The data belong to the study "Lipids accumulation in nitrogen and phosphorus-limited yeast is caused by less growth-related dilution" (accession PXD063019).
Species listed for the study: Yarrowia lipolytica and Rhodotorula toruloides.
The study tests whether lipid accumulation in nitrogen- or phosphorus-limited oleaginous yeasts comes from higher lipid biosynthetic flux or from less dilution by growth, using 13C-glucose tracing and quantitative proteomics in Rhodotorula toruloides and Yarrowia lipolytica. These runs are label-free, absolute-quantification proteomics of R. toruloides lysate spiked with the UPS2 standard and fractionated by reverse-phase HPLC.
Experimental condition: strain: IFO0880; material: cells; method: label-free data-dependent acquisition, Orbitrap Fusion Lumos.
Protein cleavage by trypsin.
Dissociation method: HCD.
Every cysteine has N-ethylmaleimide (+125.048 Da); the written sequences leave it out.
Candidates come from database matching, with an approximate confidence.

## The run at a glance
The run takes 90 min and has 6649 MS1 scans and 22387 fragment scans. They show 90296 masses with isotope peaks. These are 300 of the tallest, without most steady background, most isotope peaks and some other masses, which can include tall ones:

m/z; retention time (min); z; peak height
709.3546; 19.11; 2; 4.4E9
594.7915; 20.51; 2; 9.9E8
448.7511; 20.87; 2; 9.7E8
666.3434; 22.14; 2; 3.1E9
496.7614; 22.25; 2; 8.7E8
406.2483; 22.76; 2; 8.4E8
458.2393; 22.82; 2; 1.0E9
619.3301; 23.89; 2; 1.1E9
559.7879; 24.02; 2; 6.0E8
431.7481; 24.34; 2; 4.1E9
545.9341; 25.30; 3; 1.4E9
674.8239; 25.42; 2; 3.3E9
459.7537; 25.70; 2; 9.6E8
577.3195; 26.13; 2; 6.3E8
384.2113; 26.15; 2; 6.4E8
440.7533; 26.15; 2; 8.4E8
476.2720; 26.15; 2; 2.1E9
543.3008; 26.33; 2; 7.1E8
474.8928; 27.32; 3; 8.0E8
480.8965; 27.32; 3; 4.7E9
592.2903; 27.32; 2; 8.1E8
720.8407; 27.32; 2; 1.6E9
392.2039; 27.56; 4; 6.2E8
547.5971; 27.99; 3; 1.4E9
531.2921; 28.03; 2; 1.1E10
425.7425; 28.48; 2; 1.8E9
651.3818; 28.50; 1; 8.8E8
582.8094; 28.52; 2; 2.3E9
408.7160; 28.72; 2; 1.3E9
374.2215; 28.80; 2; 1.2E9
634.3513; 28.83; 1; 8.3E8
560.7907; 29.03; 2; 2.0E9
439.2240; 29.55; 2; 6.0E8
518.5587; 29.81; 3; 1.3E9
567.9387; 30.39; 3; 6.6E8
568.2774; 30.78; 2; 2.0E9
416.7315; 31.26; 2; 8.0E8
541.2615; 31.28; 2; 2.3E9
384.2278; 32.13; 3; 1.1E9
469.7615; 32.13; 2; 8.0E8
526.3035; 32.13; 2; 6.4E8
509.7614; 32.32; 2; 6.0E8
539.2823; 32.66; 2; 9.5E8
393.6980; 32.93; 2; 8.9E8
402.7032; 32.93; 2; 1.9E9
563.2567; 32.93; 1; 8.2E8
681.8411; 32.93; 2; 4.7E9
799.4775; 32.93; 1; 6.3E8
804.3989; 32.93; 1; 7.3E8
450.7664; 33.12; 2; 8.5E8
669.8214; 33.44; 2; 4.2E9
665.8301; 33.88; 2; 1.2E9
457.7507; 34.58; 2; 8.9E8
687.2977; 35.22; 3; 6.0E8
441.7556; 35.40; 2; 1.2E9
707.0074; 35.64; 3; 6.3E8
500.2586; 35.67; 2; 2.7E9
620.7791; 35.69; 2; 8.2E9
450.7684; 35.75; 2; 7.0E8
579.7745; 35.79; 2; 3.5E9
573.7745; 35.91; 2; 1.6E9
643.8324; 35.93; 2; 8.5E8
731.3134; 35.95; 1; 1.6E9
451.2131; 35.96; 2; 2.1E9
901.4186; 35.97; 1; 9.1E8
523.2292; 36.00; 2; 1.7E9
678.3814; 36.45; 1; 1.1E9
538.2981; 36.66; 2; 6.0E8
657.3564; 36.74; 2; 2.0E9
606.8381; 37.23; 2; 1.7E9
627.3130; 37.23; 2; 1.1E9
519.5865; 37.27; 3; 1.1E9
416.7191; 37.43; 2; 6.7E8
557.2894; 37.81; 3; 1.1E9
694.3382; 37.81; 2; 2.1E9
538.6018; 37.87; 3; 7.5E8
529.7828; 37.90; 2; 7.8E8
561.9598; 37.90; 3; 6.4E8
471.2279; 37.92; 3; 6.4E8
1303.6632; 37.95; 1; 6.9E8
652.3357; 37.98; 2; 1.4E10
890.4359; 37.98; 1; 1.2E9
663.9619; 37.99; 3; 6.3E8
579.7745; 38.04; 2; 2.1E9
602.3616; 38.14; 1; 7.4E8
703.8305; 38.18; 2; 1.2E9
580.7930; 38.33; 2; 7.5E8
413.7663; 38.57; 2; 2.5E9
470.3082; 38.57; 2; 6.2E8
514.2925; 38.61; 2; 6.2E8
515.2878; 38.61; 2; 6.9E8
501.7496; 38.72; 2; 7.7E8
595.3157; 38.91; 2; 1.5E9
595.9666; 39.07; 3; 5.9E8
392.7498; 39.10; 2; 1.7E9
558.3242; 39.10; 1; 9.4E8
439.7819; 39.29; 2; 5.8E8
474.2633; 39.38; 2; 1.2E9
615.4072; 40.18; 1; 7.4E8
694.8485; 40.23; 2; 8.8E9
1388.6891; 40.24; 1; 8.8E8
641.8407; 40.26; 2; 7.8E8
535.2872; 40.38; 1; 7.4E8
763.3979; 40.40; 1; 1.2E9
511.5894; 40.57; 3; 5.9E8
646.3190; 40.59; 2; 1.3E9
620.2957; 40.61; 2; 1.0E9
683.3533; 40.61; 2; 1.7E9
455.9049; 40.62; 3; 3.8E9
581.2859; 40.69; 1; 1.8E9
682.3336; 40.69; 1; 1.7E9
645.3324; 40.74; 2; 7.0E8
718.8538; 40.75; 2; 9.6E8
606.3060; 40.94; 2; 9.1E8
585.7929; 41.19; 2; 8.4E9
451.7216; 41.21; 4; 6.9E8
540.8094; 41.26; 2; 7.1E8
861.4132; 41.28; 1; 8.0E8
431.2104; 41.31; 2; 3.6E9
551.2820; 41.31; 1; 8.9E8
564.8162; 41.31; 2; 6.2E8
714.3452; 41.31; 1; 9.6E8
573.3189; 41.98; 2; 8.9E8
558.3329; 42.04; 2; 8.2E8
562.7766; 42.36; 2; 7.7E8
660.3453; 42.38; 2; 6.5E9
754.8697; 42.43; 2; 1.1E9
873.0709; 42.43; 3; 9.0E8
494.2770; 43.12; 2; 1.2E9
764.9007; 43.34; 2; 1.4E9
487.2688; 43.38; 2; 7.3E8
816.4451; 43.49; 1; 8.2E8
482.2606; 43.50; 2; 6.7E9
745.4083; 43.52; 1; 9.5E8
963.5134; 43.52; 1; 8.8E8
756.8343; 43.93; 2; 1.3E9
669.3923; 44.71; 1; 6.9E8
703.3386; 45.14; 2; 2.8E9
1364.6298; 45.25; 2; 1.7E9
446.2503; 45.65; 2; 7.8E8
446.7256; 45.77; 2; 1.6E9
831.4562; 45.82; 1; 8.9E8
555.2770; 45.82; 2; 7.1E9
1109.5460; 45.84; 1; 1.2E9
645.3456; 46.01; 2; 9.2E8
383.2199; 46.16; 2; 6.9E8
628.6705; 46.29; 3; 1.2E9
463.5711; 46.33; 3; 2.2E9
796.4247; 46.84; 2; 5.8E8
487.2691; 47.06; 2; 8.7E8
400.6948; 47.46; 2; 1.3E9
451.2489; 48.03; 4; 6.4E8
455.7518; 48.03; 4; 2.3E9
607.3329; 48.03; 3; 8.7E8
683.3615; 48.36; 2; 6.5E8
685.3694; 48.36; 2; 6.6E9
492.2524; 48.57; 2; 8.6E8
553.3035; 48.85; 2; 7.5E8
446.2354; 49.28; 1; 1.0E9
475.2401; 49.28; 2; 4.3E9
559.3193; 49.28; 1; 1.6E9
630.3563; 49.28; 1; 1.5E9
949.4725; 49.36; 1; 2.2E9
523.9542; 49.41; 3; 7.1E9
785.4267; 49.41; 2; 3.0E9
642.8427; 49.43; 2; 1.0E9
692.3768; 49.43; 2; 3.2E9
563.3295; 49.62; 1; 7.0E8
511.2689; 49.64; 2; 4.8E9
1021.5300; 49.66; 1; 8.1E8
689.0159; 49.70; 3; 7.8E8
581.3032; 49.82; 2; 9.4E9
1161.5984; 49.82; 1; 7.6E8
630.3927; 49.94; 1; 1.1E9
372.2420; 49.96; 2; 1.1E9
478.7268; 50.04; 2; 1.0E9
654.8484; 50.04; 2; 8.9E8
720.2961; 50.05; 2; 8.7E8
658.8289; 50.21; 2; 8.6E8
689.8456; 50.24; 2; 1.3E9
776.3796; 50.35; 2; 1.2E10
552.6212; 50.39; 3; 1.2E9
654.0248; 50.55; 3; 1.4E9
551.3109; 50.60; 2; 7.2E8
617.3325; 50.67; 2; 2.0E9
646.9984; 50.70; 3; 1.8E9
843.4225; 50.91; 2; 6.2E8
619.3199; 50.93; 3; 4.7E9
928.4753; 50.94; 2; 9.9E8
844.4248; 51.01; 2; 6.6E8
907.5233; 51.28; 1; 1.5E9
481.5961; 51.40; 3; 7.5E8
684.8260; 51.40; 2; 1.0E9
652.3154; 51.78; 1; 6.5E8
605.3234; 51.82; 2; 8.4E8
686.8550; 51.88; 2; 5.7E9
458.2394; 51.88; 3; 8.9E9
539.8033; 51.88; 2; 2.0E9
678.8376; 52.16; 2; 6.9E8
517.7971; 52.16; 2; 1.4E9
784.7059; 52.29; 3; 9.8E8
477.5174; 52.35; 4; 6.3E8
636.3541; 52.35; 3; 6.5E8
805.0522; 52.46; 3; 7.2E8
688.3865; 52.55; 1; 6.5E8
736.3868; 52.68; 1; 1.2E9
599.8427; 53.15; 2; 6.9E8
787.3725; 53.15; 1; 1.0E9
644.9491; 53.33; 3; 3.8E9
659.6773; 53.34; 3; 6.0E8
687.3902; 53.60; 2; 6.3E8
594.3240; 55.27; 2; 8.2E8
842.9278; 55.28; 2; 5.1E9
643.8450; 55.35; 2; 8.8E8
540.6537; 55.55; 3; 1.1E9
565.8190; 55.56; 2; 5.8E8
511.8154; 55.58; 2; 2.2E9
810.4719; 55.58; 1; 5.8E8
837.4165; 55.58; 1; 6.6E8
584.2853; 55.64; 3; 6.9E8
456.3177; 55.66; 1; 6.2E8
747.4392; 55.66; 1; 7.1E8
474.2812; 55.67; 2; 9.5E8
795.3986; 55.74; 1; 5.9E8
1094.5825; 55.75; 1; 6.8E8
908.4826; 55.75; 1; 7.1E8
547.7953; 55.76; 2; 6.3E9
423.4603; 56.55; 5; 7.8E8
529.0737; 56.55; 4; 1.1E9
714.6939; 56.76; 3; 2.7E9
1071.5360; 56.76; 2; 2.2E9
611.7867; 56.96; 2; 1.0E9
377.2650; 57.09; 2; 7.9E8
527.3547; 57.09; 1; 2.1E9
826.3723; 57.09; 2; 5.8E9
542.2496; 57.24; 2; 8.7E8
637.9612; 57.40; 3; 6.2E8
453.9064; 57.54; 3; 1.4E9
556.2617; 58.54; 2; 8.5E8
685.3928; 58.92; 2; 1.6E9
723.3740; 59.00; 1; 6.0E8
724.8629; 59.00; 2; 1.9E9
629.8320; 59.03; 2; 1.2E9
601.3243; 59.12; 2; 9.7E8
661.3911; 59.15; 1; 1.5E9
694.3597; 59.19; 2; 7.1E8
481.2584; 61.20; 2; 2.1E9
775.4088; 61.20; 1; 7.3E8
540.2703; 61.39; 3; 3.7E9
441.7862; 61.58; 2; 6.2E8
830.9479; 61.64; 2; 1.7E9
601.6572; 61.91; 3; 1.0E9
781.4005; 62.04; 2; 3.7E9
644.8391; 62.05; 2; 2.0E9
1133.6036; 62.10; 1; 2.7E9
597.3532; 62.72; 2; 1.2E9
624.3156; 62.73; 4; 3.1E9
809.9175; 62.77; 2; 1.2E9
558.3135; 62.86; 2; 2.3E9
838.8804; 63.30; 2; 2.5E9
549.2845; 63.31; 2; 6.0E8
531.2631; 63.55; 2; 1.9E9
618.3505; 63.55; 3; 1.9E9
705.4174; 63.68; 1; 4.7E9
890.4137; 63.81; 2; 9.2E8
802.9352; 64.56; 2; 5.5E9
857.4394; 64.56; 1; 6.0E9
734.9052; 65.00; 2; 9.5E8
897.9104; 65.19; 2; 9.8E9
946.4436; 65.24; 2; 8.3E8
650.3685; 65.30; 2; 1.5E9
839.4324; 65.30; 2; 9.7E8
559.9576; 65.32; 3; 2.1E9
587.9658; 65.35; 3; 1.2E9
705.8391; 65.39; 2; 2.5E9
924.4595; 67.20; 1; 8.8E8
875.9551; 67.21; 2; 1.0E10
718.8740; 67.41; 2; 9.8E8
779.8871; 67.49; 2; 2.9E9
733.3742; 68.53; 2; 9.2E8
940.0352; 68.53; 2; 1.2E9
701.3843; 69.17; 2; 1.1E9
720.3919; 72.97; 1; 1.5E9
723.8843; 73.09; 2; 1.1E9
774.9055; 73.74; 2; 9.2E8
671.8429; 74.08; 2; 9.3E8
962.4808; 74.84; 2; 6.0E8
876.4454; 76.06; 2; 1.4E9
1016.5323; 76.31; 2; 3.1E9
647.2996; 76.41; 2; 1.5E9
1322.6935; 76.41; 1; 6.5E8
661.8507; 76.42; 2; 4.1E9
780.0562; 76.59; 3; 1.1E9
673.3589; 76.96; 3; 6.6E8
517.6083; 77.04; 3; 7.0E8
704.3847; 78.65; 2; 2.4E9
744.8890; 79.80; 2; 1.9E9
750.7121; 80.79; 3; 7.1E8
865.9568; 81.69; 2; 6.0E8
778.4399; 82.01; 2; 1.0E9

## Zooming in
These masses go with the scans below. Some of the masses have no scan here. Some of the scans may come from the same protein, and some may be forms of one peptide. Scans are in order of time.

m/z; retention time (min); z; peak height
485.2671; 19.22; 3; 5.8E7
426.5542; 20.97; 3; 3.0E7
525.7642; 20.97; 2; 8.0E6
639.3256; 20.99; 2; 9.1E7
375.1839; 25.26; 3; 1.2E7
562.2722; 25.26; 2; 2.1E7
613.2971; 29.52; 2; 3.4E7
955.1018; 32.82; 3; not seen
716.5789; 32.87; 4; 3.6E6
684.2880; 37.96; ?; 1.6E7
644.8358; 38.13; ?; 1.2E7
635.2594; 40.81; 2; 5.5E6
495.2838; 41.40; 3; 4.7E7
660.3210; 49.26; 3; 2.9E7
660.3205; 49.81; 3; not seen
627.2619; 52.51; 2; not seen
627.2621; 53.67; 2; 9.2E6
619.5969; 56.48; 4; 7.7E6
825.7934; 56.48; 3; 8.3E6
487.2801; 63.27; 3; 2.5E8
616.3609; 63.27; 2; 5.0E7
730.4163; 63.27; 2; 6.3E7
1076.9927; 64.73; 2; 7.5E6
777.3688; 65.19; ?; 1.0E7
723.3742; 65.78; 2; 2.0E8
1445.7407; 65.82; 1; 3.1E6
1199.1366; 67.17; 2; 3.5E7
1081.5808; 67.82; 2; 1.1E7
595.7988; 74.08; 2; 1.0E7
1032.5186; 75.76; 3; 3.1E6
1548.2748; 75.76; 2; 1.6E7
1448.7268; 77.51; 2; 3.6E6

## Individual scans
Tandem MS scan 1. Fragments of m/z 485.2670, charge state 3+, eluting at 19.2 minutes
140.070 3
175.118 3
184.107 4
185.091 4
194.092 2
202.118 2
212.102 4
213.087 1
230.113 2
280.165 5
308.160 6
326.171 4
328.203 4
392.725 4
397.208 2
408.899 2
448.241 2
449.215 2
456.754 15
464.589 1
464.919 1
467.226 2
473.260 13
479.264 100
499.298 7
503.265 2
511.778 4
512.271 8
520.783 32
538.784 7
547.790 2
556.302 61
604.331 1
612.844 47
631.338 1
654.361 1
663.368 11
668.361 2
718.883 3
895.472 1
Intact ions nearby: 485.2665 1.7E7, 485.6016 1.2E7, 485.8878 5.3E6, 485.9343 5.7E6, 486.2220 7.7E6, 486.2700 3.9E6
Marked peaks: 175.118 y1, 499.298 y4, 328.203 y5²⁺, 392.725 y6²⁺, 456.754 y7²⁺, 520.783 y8²⁺, 556.302 y9²⁺, 612.844 y10²⁺, 408.899 y10³⁺, 663.368 y11²⁺, 230.113 b2, 895.472 y7-NH3, 448.241 y7-NH3²⁺, 511.778 y8-H2O²⁺, 512.271 y8-NH3²⁺, 547.790 y9-NH3²⁺, 604.331 y10-NH3²⁺, 654.361 y11-H2O²⁺, 212.102 b2-H2O, 213.087 b2-NH3, 326.171 b3-NH3, 397.208 b4-NH3, 631.338 b11-H2O²⁺, 202.118 a2, 479.264 p-H2O³⁺
Best hit: QTLAQQERPVQR 99%
Protein: Eukaryotic translation initiation factor 5B (FGENESH: predicted gene_5.522, A0A0K3CIQ8)

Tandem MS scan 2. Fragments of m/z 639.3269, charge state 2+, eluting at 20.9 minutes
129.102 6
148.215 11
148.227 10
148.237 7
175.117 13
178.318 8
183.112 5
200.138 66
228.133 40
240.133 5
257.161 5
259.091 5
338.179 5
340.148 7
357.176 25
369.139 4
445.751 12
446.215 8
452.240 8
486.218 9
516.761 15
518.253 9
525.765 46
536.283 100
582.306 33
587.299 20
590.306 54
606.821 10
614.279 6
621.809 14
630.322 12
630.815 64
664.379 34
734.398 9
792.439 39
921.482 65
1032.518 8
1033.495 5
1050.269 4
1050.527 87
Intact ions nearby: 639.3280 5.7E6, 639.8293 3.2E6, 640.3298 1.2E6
Marked peaks: 175.117 y1, 338.179 y2, 536.283 y4, 664.379 y5, 792.439 y6, 921.482 y7, 1050.527 y8, 525.765 y8²⁺, 582.306 y9²⁺, 228.133 b2, 357.176 b3, 486.218 b4, 614.279 b5, 452.240 y7-H2O²⁺, 1032.518 y8-H2O, 1033.495 y8-NH3, 516.761 y8-H2O²⁺, 340.148 b3-NH3, 200.138 a2, 630.322 p-H2O²⁺, 630.815 p-NH3²⁺, 257.161 internal-QK, 259.091 internal-EE
Best hit: NLEEQKPTYR 99%
Protein: Pescadillo homolog (NOP7, A0A061ARR8)

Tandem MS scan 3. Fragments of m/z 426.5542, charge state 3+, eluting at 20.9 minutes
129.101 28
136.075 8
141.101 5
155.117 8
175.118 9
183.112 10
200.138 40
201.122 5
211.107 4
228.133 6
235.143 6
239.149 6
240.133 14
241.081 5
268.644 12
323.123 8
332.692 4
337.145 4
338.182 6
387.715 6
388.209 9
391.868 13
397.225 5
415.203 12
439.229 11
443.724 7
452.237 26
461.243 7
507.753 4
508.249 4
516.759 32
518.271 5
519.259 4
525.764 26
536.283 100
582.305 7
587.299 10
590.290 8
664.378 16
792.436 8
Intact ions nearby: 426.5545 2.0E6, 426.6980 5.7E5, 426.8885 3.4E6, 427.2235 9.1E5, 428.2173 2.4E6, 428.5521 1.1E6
The same neutral mass as scan 2, at another charge and at about the same time. The peaks in common include scan 2's b2, y1, y2, y4, y5, y6, y8²⁺ and y9²⁺.
Marked peaks: 175.118 y1, 338.182 y2, 439.229 y3, 536.283 y4, 268.644 y4²⁺, 664.378 y5, 332.692 y5²⁺, 792.436 y6, 461.243 y7²⁺, 525.764 y8²⁺, 582.305 y9²⁺, 228.133 b2, 518.271 y4-H2O, 519.259 y4-NH3, 387.715 y6-H2O²⁺, 388.209 y6-NH3²⁺, 452.237 y7-H2O²⁺, 516.759 y8-H2O²⁺, 211.107 b2-NH3, 200.138 a2, 136.075 Imm-Y
Best hit: NLEEQKPTYR 99%
Protein: Pescadillo homolog (NOP7, A0A061ARR8)

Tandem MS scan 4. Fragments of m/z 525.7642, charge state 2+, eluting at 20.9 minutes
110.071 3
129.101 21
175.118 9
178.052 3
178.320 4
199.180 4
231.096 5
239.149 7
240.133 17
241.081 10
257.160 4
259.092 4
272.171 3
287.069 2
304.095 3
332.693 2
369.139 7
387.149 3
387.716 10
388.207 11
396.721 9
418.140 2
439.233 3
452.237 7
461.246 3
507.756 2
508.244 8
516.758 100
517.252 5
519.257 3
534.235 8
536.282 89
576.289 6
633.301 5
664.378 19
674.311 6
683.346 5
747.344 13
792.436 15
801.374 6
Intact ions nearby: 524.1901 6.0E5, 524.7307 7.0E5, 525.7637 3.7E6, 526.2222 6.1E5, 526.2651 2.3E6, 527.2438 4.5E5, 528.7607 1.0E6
Relative to scan 2, the neutral mass is about 227.13 Da lighter. Shared peaks include that scan's y1, y4, y5 and y6. Moved by the same mass: that scan's b4 to 259.092 (b2 here), b5 to 387.149 (b3 here).
Marked peaks: 175.118 y1, 439.233 y3, 536.282 y4, 664.378 y5, 332.693 y5²⁺, 792.436 y6, 396.721 y6²⁺, 461.246 y7²⁺, 259.092 b2, 387.149 b3, 519.257 y4-NH3, 387.716 y6-H2O²⁺, 388.207 y6-NH3²⁺, 452.237 y7-H2O²⁺, 241.081 b2-H2O, 369.139 b3-H2O, 231.096 a2, 516.758 p-H2O²⁺, 517.252 p-NH3²⁺, 257.160 internal-QK
Best hit: EEQKPTYR 99%
Protein: Pescadillo homolog (NOP7, A0A061ARR8)

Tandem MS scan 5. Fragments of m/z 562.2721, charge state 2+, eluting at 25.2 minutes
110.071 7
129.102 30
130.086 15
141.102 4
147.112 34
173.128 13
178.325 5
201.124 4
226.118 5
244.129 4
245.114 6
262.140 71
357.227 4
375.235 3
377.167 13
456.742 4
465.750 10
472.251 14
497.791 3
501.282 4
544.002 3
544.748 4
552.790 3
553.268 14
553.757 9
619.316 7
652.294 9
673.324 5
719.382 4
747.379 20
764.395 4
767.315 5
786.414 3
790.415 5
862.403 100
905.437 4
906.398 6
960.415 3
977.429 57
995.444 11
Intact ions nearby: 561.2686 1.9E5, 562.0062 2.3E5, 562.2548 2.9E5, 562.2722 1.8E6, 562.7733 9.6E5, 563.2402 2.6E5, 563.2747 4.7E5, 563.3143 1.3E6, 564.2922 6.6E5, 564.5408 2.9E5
Marked peaks: 147.112 y1, 262.140 y2, 377.167 y3, 652.294 y5, 767.315 y6, 201.124 b2, 357.227 b3, 472.251 b4, 619.316 b5, 747.379 b6, 862.403 b7, 977.429 b8, 129.102 y1-H2O, 130.086 y1-NH3, 244.129 y2-H2O, 245.114 y2-NH3, 906.398 y7-NH3, 960.415 b8-NH3, 173.128 a2, 719.382 a6, 553.268 p-H2O²⁺, 553.757 p-NH3²⁺
Best hit: SLRDFQDDK 99%
Protein: Eukaryotic translation initiation factor 1A (RHTO0S_01e07426g, A0A061ADZ8)

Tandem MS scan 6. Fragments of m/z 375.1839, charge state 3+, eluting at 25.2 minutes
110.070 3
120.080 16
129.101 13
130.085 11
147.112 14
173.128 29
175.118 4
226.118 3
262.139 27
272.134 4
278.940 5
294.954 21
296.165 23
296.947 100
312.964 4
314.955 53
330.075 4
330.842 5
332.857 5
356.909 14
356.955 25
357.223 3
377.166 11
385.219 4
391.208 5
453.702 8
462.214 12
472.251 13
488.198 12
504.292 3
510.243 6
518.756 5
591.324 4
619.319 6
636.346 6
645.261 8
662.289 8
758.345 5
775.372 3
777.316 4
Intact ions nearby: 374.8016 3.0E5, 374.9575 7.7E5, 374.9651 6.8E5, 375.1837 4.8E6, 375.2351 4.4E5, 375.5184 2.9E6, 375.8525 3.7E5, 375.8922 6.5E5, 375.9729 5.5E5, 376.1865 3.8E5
The same neutral mass as scan 5, at another charge and at about the same time. The peaks in common include that scan's b3, b4, b5, y1, y2 and y3.
Marked peaks: 147.112 y1, 262.139 y2, 377.166 y3, 462.214 y7²⁺, 518.756 y8²⁺, 357.223 b3, 472.251 b4, 619.319 b5, 129.101 y1-H2O, 130.085 y1-NH3, 488.198 y4-NH3, 453.702 y7-NH3²⁺, 510.243 y8-NH3²⁺, 173.128 a2, 591.324 a5, 385.219 internal-LRD, 120.080 Imm-F
Best hit: SLRDFQDDK 99%
Protein: Eukaryotic translation initiation factor 1A (RHTO0S_01e07426g, A0A061ADZ8)

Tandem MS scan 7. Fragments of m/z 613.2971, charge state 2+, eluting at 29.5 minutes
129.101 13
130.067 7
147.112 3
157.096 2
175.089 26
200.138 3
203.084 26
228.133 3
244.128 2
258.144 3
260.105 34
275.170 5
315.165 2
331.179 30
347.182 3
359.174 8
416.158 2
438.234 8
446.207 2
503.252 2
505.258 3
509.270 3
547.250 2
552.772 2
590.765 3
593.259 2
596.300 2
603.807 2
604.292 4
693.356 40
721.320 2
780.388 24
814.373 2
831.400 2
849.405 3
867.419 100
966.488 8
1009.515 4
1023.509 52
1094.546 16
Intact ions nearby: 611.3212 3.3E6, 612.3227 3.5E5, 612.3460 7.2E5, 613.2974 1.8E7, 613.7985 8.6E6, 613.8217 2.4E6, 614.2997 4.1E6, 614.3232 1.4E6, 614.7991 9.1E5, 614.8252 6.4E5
Marked peaks: 147.112 y1, 275.170 y2, 438.234 y3, 509.270 y4, 596.300 y5, 693.356 y6, 347.182 y6²⁺, 780.388 y7, 867.419 y8, 966.488 y9, 1023.509 y10, 1094.546 y11, 203.084 b2, 260.105 b3, 359.174 b4, 446.207 b5, 129.101 y1-H2O, 258.144 y2-NH3, 849.405 y8-H2O, 503.252 y10-H2O²⁺, 175.089 a2, 331.179 a4, 604.292 p-H2O²⁺, 157.096 internal-GV, 228.133 internal-AGV, 244.128 internal-GVS, 315.165 internal-AGVS, 547.250 internal-PSAYQ
Best hit: MAGVSSPSAYQK 99%
Protein: (2E,6E)-farnesyl diphosphate synthase (FGENESH: predicted gene_3.177, A0A0K3CBF5)

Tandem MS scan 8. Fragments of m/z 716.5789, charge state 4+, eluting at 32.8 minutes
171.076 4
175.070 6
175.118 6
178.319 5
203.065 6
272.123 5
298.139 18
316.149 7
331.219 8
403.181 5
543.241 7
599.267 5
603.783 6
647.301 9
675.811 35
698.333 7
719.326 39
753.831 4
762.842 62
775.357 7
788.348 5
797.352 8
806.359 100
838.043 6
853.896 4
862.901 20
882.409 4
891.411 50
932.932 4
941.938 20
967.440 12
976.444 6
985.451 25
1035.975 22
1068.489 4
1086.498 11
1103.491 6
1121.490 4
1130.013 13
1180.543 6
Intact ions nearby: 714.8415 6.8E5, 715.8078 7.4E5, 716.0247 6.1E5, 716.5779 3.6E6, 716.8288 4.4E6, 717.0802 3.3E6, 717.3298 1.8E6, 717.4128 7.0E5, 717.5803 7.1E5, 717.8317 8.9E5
Marked peaks: 175.118 y1, 331.219 y2, 603.783 y11²⁺, 647.301 y12²⁺, 675.811 y13²⁺, 719.326 y14²⁺, 762.842 y15²⁺, 806.359 y16²⁺, 862.901 y17²⁺, 891.411 y18²⁺, 941.938 y19²⁺, 985.451 y20²⁺, 1035.975 y21²⁺, 1086.498 y22²⁺, 1130.013 y23²⁺, 1180.543 y24²⁺, 203.065 b2, 316.149 b3, 403.181 b4, 753.831 y15-H2O²⁺, 797.352 y16-H2O²⁺, 853.896 y17-H2O²⁺, 882.409 y18-H2O²⁺, 932.932 y19-H2O²⁺, 976.444 y20-H2O²⁺, 298.139 b3-H2O, 1121.490 b12-H2O, 175.070 a2
Best hit: DSISTTSTTSTGLSSSGSYTGGAHSSDRR 99%
Protein: Proteophosphoglycan ppg4 (FGENESH: predicted gene_11.111, A0A0K3CJB3)

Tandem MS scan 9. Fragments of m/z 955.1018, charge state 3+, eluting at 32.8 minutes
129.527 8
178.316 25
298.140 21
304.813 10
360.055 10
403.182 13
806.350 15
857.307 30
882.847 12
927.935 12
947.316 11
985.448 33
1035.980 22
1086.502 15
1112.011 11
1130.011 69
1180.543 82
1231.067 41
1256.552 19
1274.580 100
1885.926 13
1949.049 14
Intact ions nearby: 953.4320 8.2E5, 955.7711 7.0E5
The same neutral mass as scan 8, at another charge and at about the same time. Shared peaks include scan 8's b4, y16²⁺, y20²⁺, y21²⁺, y22²⁺, y23²⁺ and y24²⁺.
Marked peaks: 806.350 y16²⁺, 985.448 y20²⁺, 1035.980 y21²⁺, 1086.502 y22²⁺, 1130.011 y23²⁺, 1180.543 y24²⁺, 1231.067 y25²⁺, 1274.580 y26²⁺, 403.182 b4, 298.140 b3-H2O
Best hit: DSISTTSTTSTGLSSSGSYTGGAHSSDRR 90%
Protein: Proteophosphoglycan ppg4 (FGENESH: predicted gene_11.111, A0A0K3CJB3)

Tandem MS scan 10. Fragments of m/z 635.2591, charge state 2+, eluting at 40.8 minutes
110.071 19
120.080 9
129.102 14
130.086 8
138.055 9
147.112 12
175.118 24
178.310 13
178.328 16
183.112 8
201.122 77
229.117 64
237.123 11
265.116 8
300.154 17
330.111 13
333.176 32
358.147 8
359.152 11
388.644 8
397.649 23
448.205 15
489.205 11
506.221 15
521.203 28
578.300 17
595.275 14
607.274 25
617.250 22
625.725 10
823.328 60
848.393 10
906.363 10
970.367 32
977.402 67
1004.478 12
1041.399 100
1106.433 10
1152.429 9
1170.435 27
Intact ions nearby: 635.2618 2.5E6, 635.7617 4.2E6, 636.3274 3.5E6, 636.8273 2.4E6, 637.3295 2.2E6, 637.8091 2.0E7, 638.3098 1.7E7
Marked peaks: 147.112 y1, 333.176 y3, 448.205 y4, 595.275 y5, 823.328 y6, 970.367 y7, 1041.399 y8, 521.203 y8²⁺, 1170.435 y9, 229.117 b2, 300.154 b3, 129.102 y1-H2O, 130.086 y1-NH3, 906.363 y7-CH4SO, 977.402 y8-CH4SO, 489.205 y8-CH4SO²⁺, 1152.429 y9-H2O, 201.122 a2, 120.080 Imm-F
Best hit: VEAM(+15.99)CFDGEK 99%
Protein: Eukaryotic translation initiation factor 1A (RHTO0S_01e07426g, A0A061ADZ8)

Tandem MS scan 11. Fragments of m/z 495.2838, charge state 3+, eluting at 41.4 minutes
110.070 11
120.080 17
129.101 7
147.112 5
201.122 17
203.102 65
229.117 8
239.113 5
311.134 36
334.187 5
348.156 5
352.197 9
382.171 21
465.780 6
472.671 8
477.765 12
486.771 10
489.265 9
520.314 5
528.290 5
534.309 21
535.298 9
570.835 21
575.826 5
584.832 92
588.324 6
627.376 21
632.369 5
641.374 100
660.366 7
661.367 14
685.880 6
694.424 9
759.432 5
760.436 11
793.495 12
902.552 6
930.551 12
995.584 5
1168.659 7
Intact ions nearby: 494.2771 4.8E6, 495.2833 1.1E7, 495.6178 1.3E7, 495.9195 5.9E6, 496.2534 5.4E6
Marked peaks: 203.102 y2, 995.584 y9, 685.880 y12²⁺, 352.197 b3, 588.324 b5, 486.771 b8²⁺, 535.298 b9²⁺, 1168.659 b10, 584.832 b10²⁺, 641.374 b11²⁺, 334.187 b3-H2O, 477.765 b8-H2O²⁺, 575.826 b10-H2O²⁺, 632.369 b11-H2O²⁺, 201.122 internal-LD-CO, 229.117 internal-LD, 239.113 internal-TH, 110.070 Imm-H
Best hit: ITHHVLDRPVLPS 99%
Protein: Pescadillo homolog (NOP7, A0A061ARR8)

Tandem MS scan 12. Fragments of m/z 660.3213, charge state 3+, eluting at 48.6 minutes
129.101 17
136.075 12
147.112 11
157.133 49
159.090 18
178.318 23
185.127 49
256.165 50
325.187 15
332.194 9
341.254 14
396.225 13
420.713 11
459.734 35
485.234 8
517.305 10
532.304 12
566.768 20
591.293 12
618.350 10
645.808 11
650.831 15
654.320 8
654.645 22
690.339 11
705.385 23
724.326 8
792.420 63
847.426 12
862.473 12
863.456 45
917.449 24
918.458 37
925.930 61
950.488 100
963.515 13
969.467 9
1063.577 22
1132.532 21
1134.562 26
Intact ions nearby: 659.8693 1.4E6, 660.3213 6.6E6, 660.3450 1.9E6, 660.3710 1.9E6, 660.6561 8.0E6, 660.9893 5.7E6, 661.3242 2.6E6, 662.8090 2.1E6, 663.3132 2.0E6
Marked peaks: 147.112 y1, 332.194 y3, 532.304 y5, 847.426 y7, 925.930 y15²⁺, 420.713 b7²⁺, 969.467 b8, 485.234 b8²⁺, 1132.532 b9, 566.768 b9²⁺, 724.326 b11²⁺, 129.101 y1-H2O, 654.320 p-H2O³⁺, 654.645 p-NH3³⁺, 136.075 Imm-Y, 159.090 Imm-W
Best hit: KPLRDDDEYWESLANK 90%
Protein: Eukaryotic translation initiation factor 5B (FGENESH: predicted gene_5.522, A0A0K3CIQ8)
Likely also present: LAALSASSTGLTAR, charge 2, m/z 659.87; its peaks: 185.127 b2, 256.165 b3, 517.305 y5, 705.385 y7, 792.420 y8, 863.456 y9, 950.488 y10, 1063.577 y11

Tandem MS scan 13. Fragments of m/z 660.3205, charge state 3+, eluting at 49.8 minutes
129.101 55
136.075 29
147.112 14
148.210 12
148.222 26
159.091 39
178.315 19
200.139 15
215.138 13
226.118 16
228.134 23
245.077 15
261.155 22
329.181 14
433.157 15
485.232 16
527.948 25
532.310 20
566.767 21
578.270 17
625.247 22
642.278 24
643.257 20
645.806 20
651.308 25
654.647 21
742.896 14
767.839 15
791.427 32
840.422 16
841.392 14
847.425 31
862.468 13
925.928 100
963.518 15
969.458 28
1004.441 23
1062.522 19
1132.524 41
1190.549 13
Same precursor as scan 12. Shared peaks include that scan's b8, b8²⁺, b9, b9²⁺, y1, y5, y7 and y15²⁺.
Marked peaks: 147.112 y1, 261.155 y2, 532.310 y5, 847.425 y7, 925.928 y15²⁺, 840.422 b7, 969.458 b8, 485.232 b8²⁺, 1132.524 b9, 566.767 b9²⁺, 767.839 b12²⁺, 129.101 y1-H2O, 654.647 p-NH3³⁺, 245.077 internal-DE, 136.075 Imm-Y, 159.091 Imm-W
Best hit: KPLRDDDEYWESLANK 99%
Protein: Eukaryotic translation initiation factor 5B (FGENESH: predicted gene_5.522, A0A0K3CIQ8)

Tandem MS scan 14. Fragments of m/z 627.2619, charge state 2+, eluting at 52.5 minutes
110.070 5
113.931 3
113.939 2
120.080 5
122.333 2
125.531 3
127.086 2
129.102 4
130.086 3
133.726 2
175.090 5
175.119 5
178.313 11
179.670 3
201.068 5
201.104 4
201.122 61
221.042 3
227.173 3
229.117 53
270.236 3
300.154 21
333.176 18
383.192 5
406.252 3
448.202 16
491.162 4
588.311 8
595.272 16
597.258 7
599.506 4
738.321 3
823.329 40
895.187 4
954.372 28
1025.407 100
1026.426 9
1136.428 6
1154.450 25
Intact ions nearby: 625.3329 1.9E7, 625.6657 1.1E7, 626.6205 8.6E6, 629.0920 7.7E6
Relative to scan 10, this peptide measures about 15.99 Da lighter. Shared peaks include that scan's b2, b3, y3, y4, y5 and y6. Shifted by that mass: that scan's y7 to 954.372, y8 to 1025.407, y9 to 1154.450.
Marked peaks: 333.176 y3, 448.202 y4, 595.272 y5, 823.329 y6, 954.372 y7, 1025.407 y8, 1154.450 y9, 229.117 b2, 300.154 b3, 129.102 y1-H2O, 130.086 y1-NH3, 1136.428 y9-H2O, 201.122 a2, 491.162 internal-CFD, 120.080 Imm-F
Best hit: VEAMCFDGEK 99%
Protein: Eukaryotic translation initiation factor 1A (RHTO0S_01e07426g, A0A061ADZ8)

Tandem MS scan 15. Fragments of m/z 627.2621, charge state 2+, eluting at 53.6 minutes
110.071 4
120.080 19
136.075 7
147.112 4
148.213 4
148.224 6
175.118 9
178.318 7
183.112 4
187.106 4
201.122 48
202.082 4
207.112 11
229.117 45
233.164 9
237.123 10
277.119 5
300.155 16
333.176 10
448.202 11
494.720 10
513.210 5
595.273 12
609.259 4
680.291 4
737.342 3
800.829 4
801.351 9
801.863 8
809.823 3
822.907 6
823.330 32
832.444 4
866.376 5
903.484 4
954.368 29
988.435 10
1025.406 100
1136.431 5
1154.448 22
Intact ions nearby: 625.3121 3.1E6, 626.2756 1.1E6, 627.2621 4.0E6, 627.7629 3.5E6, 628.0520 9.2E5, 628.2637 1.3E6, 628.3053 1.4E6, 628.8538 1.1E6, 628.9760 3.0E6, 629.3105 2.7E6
The same precursor as scan 14. Recurring here: that scan's b3, y3, y4, y5, y6, y7, y8 and y9.
Marked peaks: 147.112 y1, 333.176 y3, 448.202 y4, 595.273 y5, 823.330 y6, 954.368 y7, 1025.406 y8, 513.210 y8²⁺, 1154.448 y9, 229.117 b2, 300.155 b3, 1136.431 y9-H2O, 201.122 a2, 120.080 Imm-F
Best hit: VEAMCFDGEK 99%
Protein: Eukaryotic translation initiation factor 1A (RHTO0S_01e07426g, A0A061ADZ8)

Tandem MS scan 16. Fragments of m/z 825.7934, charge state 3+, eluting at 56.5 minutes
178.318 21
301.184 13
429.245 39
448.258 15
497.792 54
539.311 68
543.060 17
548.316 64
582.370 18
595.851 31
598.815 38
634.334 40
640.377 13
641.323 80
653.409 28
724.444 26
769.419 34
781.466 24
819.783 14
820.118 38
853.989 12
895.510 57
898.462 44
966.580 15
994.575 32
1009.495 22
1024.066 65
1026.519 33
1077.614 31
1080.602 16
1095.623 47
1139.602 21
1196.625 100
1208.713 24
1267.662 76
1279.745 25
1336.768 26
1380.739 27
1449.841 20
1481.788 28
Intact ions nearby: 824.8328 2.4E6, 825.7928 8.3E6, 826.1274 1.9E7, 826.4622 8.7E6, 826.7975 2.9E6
Marked peaks: 301.184 y3, 429.245 y4, 641.323 y6, 769.419 y7, 898.462 y8, 1026.519 y9, 1139.602 y10, 1196.625 y11, 598.815 y11²⁺, 1267.662 y12, 634.334 y12²⁺, 1380.739 y13, 1481.788 y14, 582.370 b5, 653.409 b6, 724.444 b7, 781.466 b8, 895.510 b9, 448.258 b9²⁺, 994.575 b10, 497.792 b10²⁺, 1095.623 b11, 548.316 b11²⁺, 1208.713 b12, 1279.745 b13, 640.377 b13²⁺, 1336.768 b14, 1449.841 b15, 1024.066 b20²⁺, 1009.495 y9-NH3, 1077.614 b11-H2O, 539.311 b11-H2O²⁺, 595.851 b12-H2O²⁺, 966.580 a10, 819.783 p-H2O³⁺, 820.118 p-NH3³⁺
Best hit: RQALLAAGNVTIAGLQEKPDQGPK 99%
Protein: Eukaryotic translation initiation factor 5B (FGENESH: predicted gene_5.522, A0A0K3CIQ8)

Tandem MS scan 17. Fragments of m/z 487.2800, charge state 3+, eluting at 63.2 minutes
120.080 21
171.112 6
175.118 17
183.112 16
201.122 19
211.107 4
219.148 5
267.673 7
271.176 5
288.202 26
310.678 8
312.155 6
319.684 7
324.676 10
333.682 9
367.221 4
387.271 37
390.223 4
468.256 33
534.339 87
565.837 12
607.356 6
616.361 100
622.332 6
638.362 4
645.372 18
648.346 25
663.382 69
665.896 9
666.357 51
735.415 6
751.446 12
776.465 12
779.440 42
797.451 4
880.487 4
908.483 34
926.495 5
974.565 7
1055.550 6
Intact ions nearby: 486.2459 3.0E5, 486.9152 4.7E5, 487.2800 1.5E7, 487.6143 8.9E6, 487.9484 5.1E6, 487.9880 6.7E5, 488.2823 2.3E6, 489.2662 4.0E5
Marked peaks: 175.118 y1, 288.202 y2, 387.271 y3, 534.339 y4, 267.673 y4²⁺, 663.382 y5, 776.465 y6, 974.565 y8, 565.837 y9²⁺, 616.361 y10²⁺, 665.896 y11²⁺, 797.451 b7, 926.495 b8, 271.176 y2-NH3, 645.372 y5-H2O, 607.356 y10-H2O²⁺, 211.107 b2-H2O, 312.155 b3-H2O, 468.256 b4-H2O, 666.357 b6-H2O, 333.682 b6-H2O²⁺, 779.440 b7-H2O, 390.223 b7-H2O²⁺, 908.483 b8-H2O, 1055.550 b9-H2O, 201.122 a2, 120.080 Imm-F
Best hit: EVTRPTLEFVIR 99%
Protein: Pescadillo homolog (NOP7, A0A061ARR8)

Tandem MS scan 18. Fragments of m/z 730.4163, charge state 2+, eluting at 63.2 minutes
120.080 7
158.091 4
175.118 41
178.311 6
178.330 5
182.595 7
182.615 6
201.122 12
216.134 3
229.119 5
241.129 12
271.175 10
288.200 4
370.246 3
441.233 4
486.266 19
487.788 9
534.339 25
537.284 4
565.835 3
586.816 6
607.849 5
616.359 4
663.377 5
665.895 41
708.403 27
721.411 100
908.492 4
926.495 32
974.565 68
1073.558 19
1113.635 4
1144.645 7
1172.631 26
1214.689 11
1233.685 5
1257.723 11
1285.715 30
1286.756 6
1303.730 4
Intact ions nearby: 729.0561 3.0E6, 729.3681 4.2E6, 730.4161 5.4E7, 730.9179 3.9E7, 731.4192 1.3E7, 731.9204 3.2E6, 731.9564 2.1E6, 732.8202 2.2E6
Same neutral mass as scan 17, in a different charge state and at about the same time. Recurring here: that scan's y1, y2, y4, y5, y8, y9²⁺, y10²⁺ and y11²⁺.
Marked peaks: 175.118 y1, 288.200 y2, 534.339 y4, 663.377 y5, 974.565 y8, 487.788 y8²⁺, 565.835 y9²⁺, 616.359 y10²⁺, 665.895 y11²⁺, 229.119 b2, 486.266 b4, 926.495 b8, 1073.558 b9, 537.284 b9²⁺, 1172.631 b10, 586.816 b10²⁺, 1285.715 b11, 158.091 y1-NH3, 271.175 y2-NH3, 370.246 y3-NH3, 1113.635 y9-NH3, 1214.689 y10-NH3, 607.849 y10-NH3²⁺, 908.492 b8-H2O, 201.122 a2, 1257.723 a11, 721.411 p-H2O²⁺, 441.233 internal-PTLE, 120.080 Imm-F
Best hit: EVTRPTLEFVIR 99%
Protein: Pescadillo homolog (NOP7, A0A061ARR8)

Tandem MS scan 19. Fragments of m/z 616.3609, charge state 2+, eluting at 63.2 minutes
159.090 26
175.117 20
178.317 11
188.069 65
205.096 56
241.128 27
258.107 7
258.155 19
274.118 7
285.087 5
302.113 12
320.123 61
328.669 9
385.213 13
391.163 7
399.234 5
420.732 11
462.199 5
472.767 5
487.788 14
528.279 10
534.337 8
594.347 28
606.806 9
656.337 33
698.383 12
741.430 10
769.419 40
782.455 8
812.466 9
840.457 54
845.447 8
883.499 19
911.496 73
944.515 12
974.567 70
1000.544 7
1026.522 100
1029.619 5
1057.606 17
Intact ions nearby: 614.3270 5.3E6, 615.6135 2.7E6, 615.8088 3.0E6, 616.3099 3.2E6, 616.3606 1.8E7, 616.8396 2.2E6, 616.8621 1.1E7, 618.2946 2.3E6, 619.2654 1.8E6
Against scan 18, the neutral mass is about 228.11 Da lighter. The two peak together, so the shorter may have broken off the longer in the ion source. Recurring here: that scan's y1, y4, y8 and y8²⁺. Shifted by that mass, divided by the ion's charge: that scan's b4 to 258.155 (b2 here), b8 to 698.383 (b6 here), b9 to 845.447 (b7 here), b10 to 944.515 (b8 here), b10²⁺ to 472.767 (b8²⁺ here).
Marked peaks: 175.117 y1, 534.337 y4, 974.567 y8, 487.788 y8²⁺, 258.155 b2, 698.383 b6, 845.447 b7, 944.515 b8, 472.767 b8²⁺, 1057.606 b9, 241.128 b2-NH3
Best hit: TRPTLEFVIR 98%
Protein: Pescadillo homolog (NOP7, A0A061ARR8)

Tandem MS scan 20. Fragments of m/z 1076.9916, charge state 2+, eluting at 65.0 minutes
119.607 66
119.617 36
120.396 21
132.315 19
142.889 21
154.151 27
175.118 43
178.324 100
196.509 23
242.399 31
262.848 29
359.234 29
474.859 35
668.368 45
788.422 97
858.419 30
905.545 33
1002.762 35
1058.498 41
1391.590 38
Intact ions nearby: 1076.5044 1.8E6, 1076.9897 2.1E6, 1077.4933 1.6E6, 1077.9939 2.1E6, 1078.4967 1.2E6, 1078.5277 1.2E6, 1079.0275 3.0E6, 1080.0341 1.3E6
Marked peaks: no ion series assigned
Best hit: no peptide assigned

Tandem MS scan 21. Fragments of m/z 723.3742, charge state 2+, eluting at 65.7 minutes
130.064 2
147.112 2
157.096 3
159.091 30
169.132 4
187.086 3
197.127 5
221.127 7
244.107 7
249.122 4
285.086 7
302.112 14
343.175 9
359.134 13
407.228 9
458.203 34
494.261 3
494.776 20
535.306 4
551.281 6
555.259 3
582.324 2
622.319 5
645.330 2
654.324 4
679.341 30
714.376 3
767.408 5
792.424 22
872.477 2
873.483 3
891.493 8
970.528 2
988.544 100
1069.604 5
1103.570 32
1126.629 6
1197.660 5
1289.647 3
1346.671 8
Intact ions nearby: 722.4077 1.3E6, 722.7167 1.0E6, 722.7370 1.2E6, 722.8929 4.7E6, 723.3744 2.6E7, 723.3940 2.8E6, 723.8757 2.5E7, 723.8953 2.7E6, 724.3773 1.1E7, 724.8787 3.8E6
Marked peaks: 147.112 y1, 407.228 y3, 494.261 y4, 551.281 y5, 622.319 y6, 679.341 y7, 792.424 y8, 891.493 y9, 988.544 y10, 494.776 y10²⁺, 1103.570 y11, 1289.647 y12, 645.330 y12²⁺, 1346.671 y13, 157.096 b2, 343.175 b3, 458.203 b4, 555.259 b5, 654.324 b6, 767.408 b7, 873.483 y9-H2O, 970.528 y10-H2O, 714.376 p-H2O²⁺, 169.132 internal-PV-CO, 197.127 internal-PV, 244.107 internal-GW, 302.112 internal-WD, 359.134 internal-GWD, 159.091 Imm-W
Best hit: VGWDPVLGAGSPYK 99%
Protein: Pescadillo homolog (NOP7, A0A061ARR8)

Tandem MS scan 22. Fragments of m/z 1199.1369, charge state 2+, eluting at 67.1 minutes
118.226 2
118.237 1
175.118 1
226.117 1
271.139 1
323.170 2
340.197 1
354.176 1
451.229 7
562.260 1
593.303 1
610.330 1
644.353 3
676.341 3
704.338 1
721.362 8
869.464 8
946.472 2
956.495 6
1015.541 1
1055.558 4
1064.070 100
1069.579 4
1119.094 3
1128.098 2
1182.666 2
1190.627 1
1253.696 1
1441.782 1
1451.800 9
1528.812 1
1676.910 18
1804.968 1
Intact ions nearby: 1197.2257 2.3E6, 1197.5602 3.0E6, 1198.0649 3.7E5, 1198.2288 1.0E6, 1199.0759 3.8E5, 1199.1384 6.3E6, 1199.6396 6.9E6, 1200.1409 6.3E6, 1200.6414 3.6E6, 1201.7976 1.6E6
Marked peaks: 175.118 y1, 644.353 y5, 869.464 y7, 956.495 y8, 1069.579 y9, 1182.666 y10, 1253.696 y11, 1451.800 y13, 1676.910 y15, 1804.968 y16, 1015.541 y18²⁺, 1064.070 y19²⁺, 1128.098 y20²⁺, 271.139 b3, 593.303 b6, 721.362 b7, 946.472 b9, 1441.782 b14, 1528.812 b15, 1055.558 y19-NH3²⁺, 1119.094 y20-H2O²⁺, 704.338 b7-NH3, 1190.627 p-NH3²⁺, 226.117 internal-QP, 323.170 internal-QPP, 354.176 internal-PQQ, 451.229 internal-QPPQ, 676.341 internal-PPQQPQ
Best hit: AAQPPQQPQPTAILSPQPQMLR 99%
Protein: Smg-4/UPF3 family-domain containing protein (FGENESH: predicted gene_7.98, A0A0K3CGY6)

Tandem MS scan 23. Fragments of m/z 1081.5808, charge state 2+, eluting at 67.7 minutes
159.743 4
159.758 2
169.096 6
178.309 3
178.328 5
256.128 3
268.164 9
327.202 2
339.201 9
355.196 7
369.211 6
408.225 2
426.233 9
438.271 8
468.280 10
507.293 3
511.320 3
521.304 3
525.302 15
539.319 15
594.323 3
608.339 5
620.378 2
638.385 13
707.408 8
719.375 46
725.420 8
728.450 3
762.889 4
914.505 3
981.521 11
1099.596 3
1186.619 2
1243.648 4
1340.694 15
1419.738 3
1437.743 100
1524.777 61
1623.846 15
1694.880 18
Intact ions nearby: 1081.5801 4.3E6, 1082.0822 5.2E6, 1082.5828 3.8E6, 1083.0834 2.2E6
Marked peaks: 728.450 y7, 914.505 y9, 1099.596 y11, 1186.619 y12, 1243.648 y13, 1340.694 y14, 1437.743 y15, 719.375 y15²⁺, 1524.777 y16, 762.889 y16²⁺, 1623.846 y17, 1694.880 y18, 981.521 y21²⁺, 369.211 b4, 468.280 b5, 539.319 b6, 638.385 b7, 725.420 b8, 1419.738 y15-H2O, 521.304 b6-H2O, 620.378 b7-H2O, 707.408 b8-H2O, 511.320 a6, 169.096 internal-PA, 256.128 internal-SPA, 268.164 internal-PAV, 339.201 internal-PAVA, 355.196 internal-SPAV, 438.271 internal-PAVAV, 525.302 internal-PAVAVS
Best hit: ISPAVAVSPPGSNAGEAAQGLLR 99%
Protein: BY PROTMAP: gi|647401580|emb|CDR47921.1| RHTO0S15e03686g1_1 [Rhodosporidium toruloides] (FGENESH: predicted gene_7.386, A0A0K3CI07)

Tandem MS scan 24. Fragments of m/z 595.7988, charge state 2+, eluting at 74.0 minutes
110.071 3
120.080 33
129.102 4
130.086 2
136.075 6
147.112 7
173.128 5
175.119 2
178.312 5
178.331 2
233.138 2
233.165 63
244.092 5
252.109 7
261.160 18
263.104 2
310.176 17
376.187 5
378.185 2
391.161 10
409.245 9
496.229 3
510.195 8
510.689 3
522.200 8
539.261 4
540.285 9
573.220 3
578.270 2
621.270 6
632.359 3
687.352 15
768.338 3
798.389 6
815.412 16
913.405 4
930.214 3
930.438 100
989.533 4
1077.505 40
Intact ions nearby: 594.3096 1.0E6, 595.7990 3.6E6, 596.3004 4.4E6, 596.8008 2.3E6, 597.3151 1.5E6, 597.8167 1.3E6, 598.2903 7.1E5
Marked peaks: 147.112 y1, 310.176 y2, 409.245 y3, 540.285 y4, 687.352 y5, 815.412 y6, 930.438 y7, 1077.505 y8, 539.261 y8²⁺, 261.160 b2, 376.187 b3, 129.102 y1-H2O, 130.086 y1-NH3, 798.389 y6-NH3, 913.405 y7-NH3, 233.165 a2, 244.092 internal-DQ, 263.104 internal-FD, 378.185 internal-FMV, 391.161 internal-FDQ, 522.200 internal-DQFM, 120.080 Imm-F, 136.075 Imm-Y
Best hit: LFDQFMVYK 99%
Protein: Eukaryotic translation initiation factor 5B (FGENESH: predicted gene_5.522, A0A0K3CIQ8)

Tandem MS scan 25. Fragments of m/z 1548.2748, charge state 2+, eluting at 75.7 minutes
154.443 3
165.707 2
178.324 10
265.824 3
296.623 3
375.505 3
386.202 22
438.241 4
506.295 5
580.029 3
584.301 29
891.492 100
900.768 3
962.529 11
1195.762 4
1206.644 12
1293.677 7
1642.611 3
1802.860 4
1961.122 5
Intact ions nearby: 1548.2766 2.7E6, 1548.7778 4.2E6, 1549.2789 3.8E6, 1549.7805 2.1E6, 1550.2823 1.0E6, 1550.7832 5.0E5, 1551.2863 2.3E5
Marked peaks: 386.202 y4, 584.301 y6, 891.492 y9, 962.529 y10, 1206.644 y12, 1293.677 y13, 1802.860 b19, 506.295 internal-PPIPT
Best hit: EAQPSPANVSHASSPTAAVSPFAPPIPTPAAQ 60% or another sequence or form 40%
Protein: BY PROTMAP: gi|647401580|emb|CDR47921.1| RHTO0S15e03686g1_1 [Rhodosporidium toruloides] (FGENESH: predicted gene_7.386, A0A0K3CI07), if the peptide is right

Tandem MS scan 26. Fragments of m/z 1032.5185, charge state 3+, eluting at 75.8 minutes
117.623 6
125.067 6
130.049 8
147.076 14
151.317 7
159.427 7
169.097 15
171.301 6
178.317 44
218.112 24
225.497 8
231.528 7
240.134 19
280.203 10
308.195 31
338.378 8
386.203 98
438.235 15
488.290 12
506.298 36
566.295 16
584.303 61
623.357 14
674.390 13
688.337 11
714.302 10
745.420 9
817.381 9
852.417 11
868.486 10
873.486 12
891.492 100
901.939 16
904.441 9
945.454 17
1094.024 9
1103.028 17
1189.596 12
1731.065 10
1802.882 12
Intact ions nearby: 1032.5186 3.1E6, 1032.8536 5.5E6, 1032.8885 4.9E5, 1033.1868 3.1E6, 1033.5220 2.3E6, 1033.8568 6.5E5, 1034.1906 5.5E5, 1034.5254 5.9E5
Marked peaks: 147.076 y1, 218.112 y2, 386.203 y4, 584.303 y6, 891.492 y9, 1802.882 b19, 901.939 b19²⁺, 945.454 b20²⁺, 1103.028 b23²⁺, 130.049 y1-NH3, 566.295 y6-H2O, 873.486 y9-H2O, 1094.024 b23-H2O²⁺, 169.097 internal-PA, 240.134 internal-PAA, 308.195 internal-PPI, 438.235 internal-PTPAA, 506.298 internal-PPIPT, 623.357 internal-PFAPPI
Best hit: EAQPSPANVSHASSPTAAVSPFAPPIPTPAAQ 90%
Protein: BY PROTMAP: gi|647401580|emb|CDR47921.1| RHTO0S15e03686g1_1 [Rhodosporidium toruloides] (FGENESH: predicted gene_7.386, A0A0K3CI07)

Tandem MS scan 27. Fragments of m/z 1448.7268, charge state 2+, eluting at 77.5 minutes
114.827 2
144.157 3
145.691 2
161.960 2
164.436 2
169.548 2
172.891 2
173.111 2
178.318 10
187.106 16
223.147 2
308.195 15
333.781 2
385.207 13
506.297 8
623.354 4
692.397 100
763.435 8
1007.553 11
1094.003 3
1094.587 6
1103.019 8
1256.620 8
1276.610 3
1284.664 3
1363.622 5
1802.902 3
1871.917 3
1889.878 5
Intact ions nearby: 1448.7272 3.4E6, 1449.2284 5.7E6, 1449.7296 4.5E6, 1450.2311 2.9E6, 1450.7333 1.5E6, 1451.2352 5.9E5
Compared with scan 26, the neutral mass is about 199.09 Da lighter. Shared peaks include that scan's b19 and b23²⁺. Shifted by that mass: scan 26's y4 to 187.106 (y2 here), y6 to 385.207 (y4 here), y9 to 692.397 (y7 here).
Marked peaks: 187.106 y2, 385.207 y4, 692.397 y7, 763.435 y8, 1007.553 y10, 1094.587 y11, 1284.664 y27²⁺, 1276.610 b13, 1363.622 b14, 1802.902 b19, 1889.878 b20, 1103.019 b23²⁺, 1256.620 b26²⁺, 1871.917 b20-H2O, 308.195 internal-PPI, 506.297 internal-PPIPT, 623.354 internal-PFAPPI
Best hit: EAQPSPANVSHASSPTAAVSPFAPPIPTPA 90%
Protein: BY PROTMAP: gi|647401580|emb|CDR47921.1| RHTO0S15e03686g1_1 [Rhodosporidium toruloides] (FGENESH: predicted gene_7.386, A0A0K3CI07)

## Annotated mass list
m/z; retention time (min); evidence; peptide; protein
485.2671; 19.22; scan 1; QTLAQQERPVQR; Eukaryotic translation initiation factor 5B (A0A0K3CIQ8)
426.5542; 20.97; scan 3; NLEEQKPTYR; NOP7
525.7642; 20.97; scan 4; EEQKPTYR; NOP7
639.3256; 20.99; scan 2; NLEEQKPTYR; NOP7
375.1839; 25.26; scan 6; SLRDFQDDK; Eukaryotic translation initiation factor 1A (A0A061ADZ8)
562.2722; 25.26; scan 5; SLRDFQDDK; Eukaryotic translation initiation factor 1A (A0A061ADZ8)
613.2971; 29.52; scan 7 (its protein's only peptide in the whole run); MAGVSSPSAYQK; (2E,6E)-farnesyl diphosphate synthase (A0A0K3CBF5) (rests on one peptide)
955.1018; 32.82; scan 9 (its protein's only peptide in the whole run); DSISTTSTTSTGLSSSGSYTGGAHSSDRR; Proteophosphoglycan ppg4 (A0A0K3CJB3) (rests on one peptide)
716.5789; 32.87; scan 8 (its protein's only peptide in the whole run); DSISTTSTTSTGLSSSGSYTGGAHSSDRR; Proteophosphoglycan ppg4 (A0A0K3CJB3) (rests on one peptide)
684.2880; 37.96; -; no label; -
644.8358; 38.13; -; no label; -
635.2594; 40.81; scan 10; VEAM(+15.99)CFDGEK; Eukaryotic translation initiation factor 1A (A0A061ADZ8)
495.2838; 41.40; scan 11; ITHHVLDRPVLPS; NOP7
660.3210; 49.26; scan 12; KPLRDDDEYWESLANK; Eukaryotic translation initiation factor 5B (A0A0K3CIQ8)
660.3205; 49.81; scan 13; KPLRDDDEYWESLANK; Eukaryotic translation initiation factor 5B (A0A0K3CIQ8)
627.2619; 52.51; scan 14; VEAMCFDGEK; Eukaryotic translation initiation factor 1A (A0A061ADZ8)
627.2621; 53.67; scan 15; VEAMCFDGEK; Eukaryotic translation initiation factor 1A (A0A061ADZ8)
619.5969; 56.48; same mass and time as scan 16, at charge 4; RQALLAAGNVTIAGLQEKPDQGPK; Eukaryotic translation initiation factor 5B (A0A0K3CIQ8)
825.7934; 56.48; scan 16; RQALLAAGNVTIAGLQEKPDQGPK; Eukaryotic translation initiation factor 5B (A0A0K3CIQ8)
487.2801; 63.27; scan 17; EVTRPTLEFVIR; NOP7
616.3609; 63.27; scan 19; TRPTLEFVIR; NOP7
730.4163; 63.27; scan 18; EVTRPTLEFVIR; NOP7
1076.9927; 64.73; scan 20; no label; -
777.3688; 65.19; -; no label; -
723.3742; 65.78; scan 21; VGWDPVLGAGSPYK; NOP7
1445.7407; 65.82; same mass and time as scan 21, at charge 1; VGWDPVLGAGSPYK; NOP7
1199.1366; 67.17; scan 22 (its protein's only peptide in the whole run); AAQPPQQPQPTAILSPQPQMLR; Smg-4/UPF3 family-domain containing protein (A0A0K3CGY6) (rests on one peptide)
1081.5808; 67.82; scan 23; ISPAVAVSPPGSNAGEAAQGLLR; BY PROTMAP: gi|647401580|emb|CDR47921.1| RHTO0S15e03686g1_1 [Rhodosporidium toruloides] (A0A0K3CI07)
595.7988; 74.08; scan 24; LFDQFMVYK; Eukaryotic translation initiation factor 5B (A0A0K3CIQ8)
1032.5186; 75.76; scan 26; EAQPSPANVSHASSPTAAVSPFAPPIPTPAAQ; BY PROTMAP: gi|647401580|emb|CDR47921.1| RHTO0S15e03686g1_1 [Rhodosporidium toruloides] (A0A0K3CI07)
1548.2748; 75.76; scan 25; EAQPSPANVSHASSPTAAVSPFAPPIPTPAAQ (uncertain); BY PROTMAP: gi|647401580|emb|CDR47921.1| RHTO0S15e03686g1_1 [Rhodosporidium toruloides] (A0A0K3CI07), if the peptide is right
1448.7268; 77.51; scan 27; EAQPSPANVSHASSPTAAVSPFAPPIPTPA; BY PROTMAP: gi|647401580|emb|CDR47921.1| RHTO0S15e03686g1_1 [Rhodosporidium toruloides] (A0A0K3CI07)

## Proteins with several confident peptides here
- Scans 1, 12, 13, 16 and 24: 4 peptides of Eukaryotic translation initiation factor 5B (FGENESH: predicted gene_5.522, A0A0K3CIQ8). These scans cover residues 11-26, 421-444, 771-782 and 1064-1072 of its 1227 residues.
- Scans 2, 3, 4, 11, 17, 18, 19 and 21: 6 peptides of Pescadillo homolog (NOP7, A0A061ARR8). These scans cover residues 113-122, 383-394, 400-413 and 419-431 of its 639 residues.
- Scans 5, 6, 10, 14 and 15: 2 peptides of Eukaryotic translation initiation factor 1A (RHTO0S_01e07426g, A0A061ADZ8). These scans cover residues 47-56 and 80-88 of its 161 residues.
- Scans 23, 26 and 27: 3 peptides of BY PROTMAP: gi|647401580|emb|CDR47921.1| RHTO0S15e03686g1_1 [Rhodosporidium toruloides] (FGENESH: predicted gene_7.386, A0A0K3CI07). These scans cover residues 92-114 and 564-595 of its 595 residues. Scan 25 may belong here too.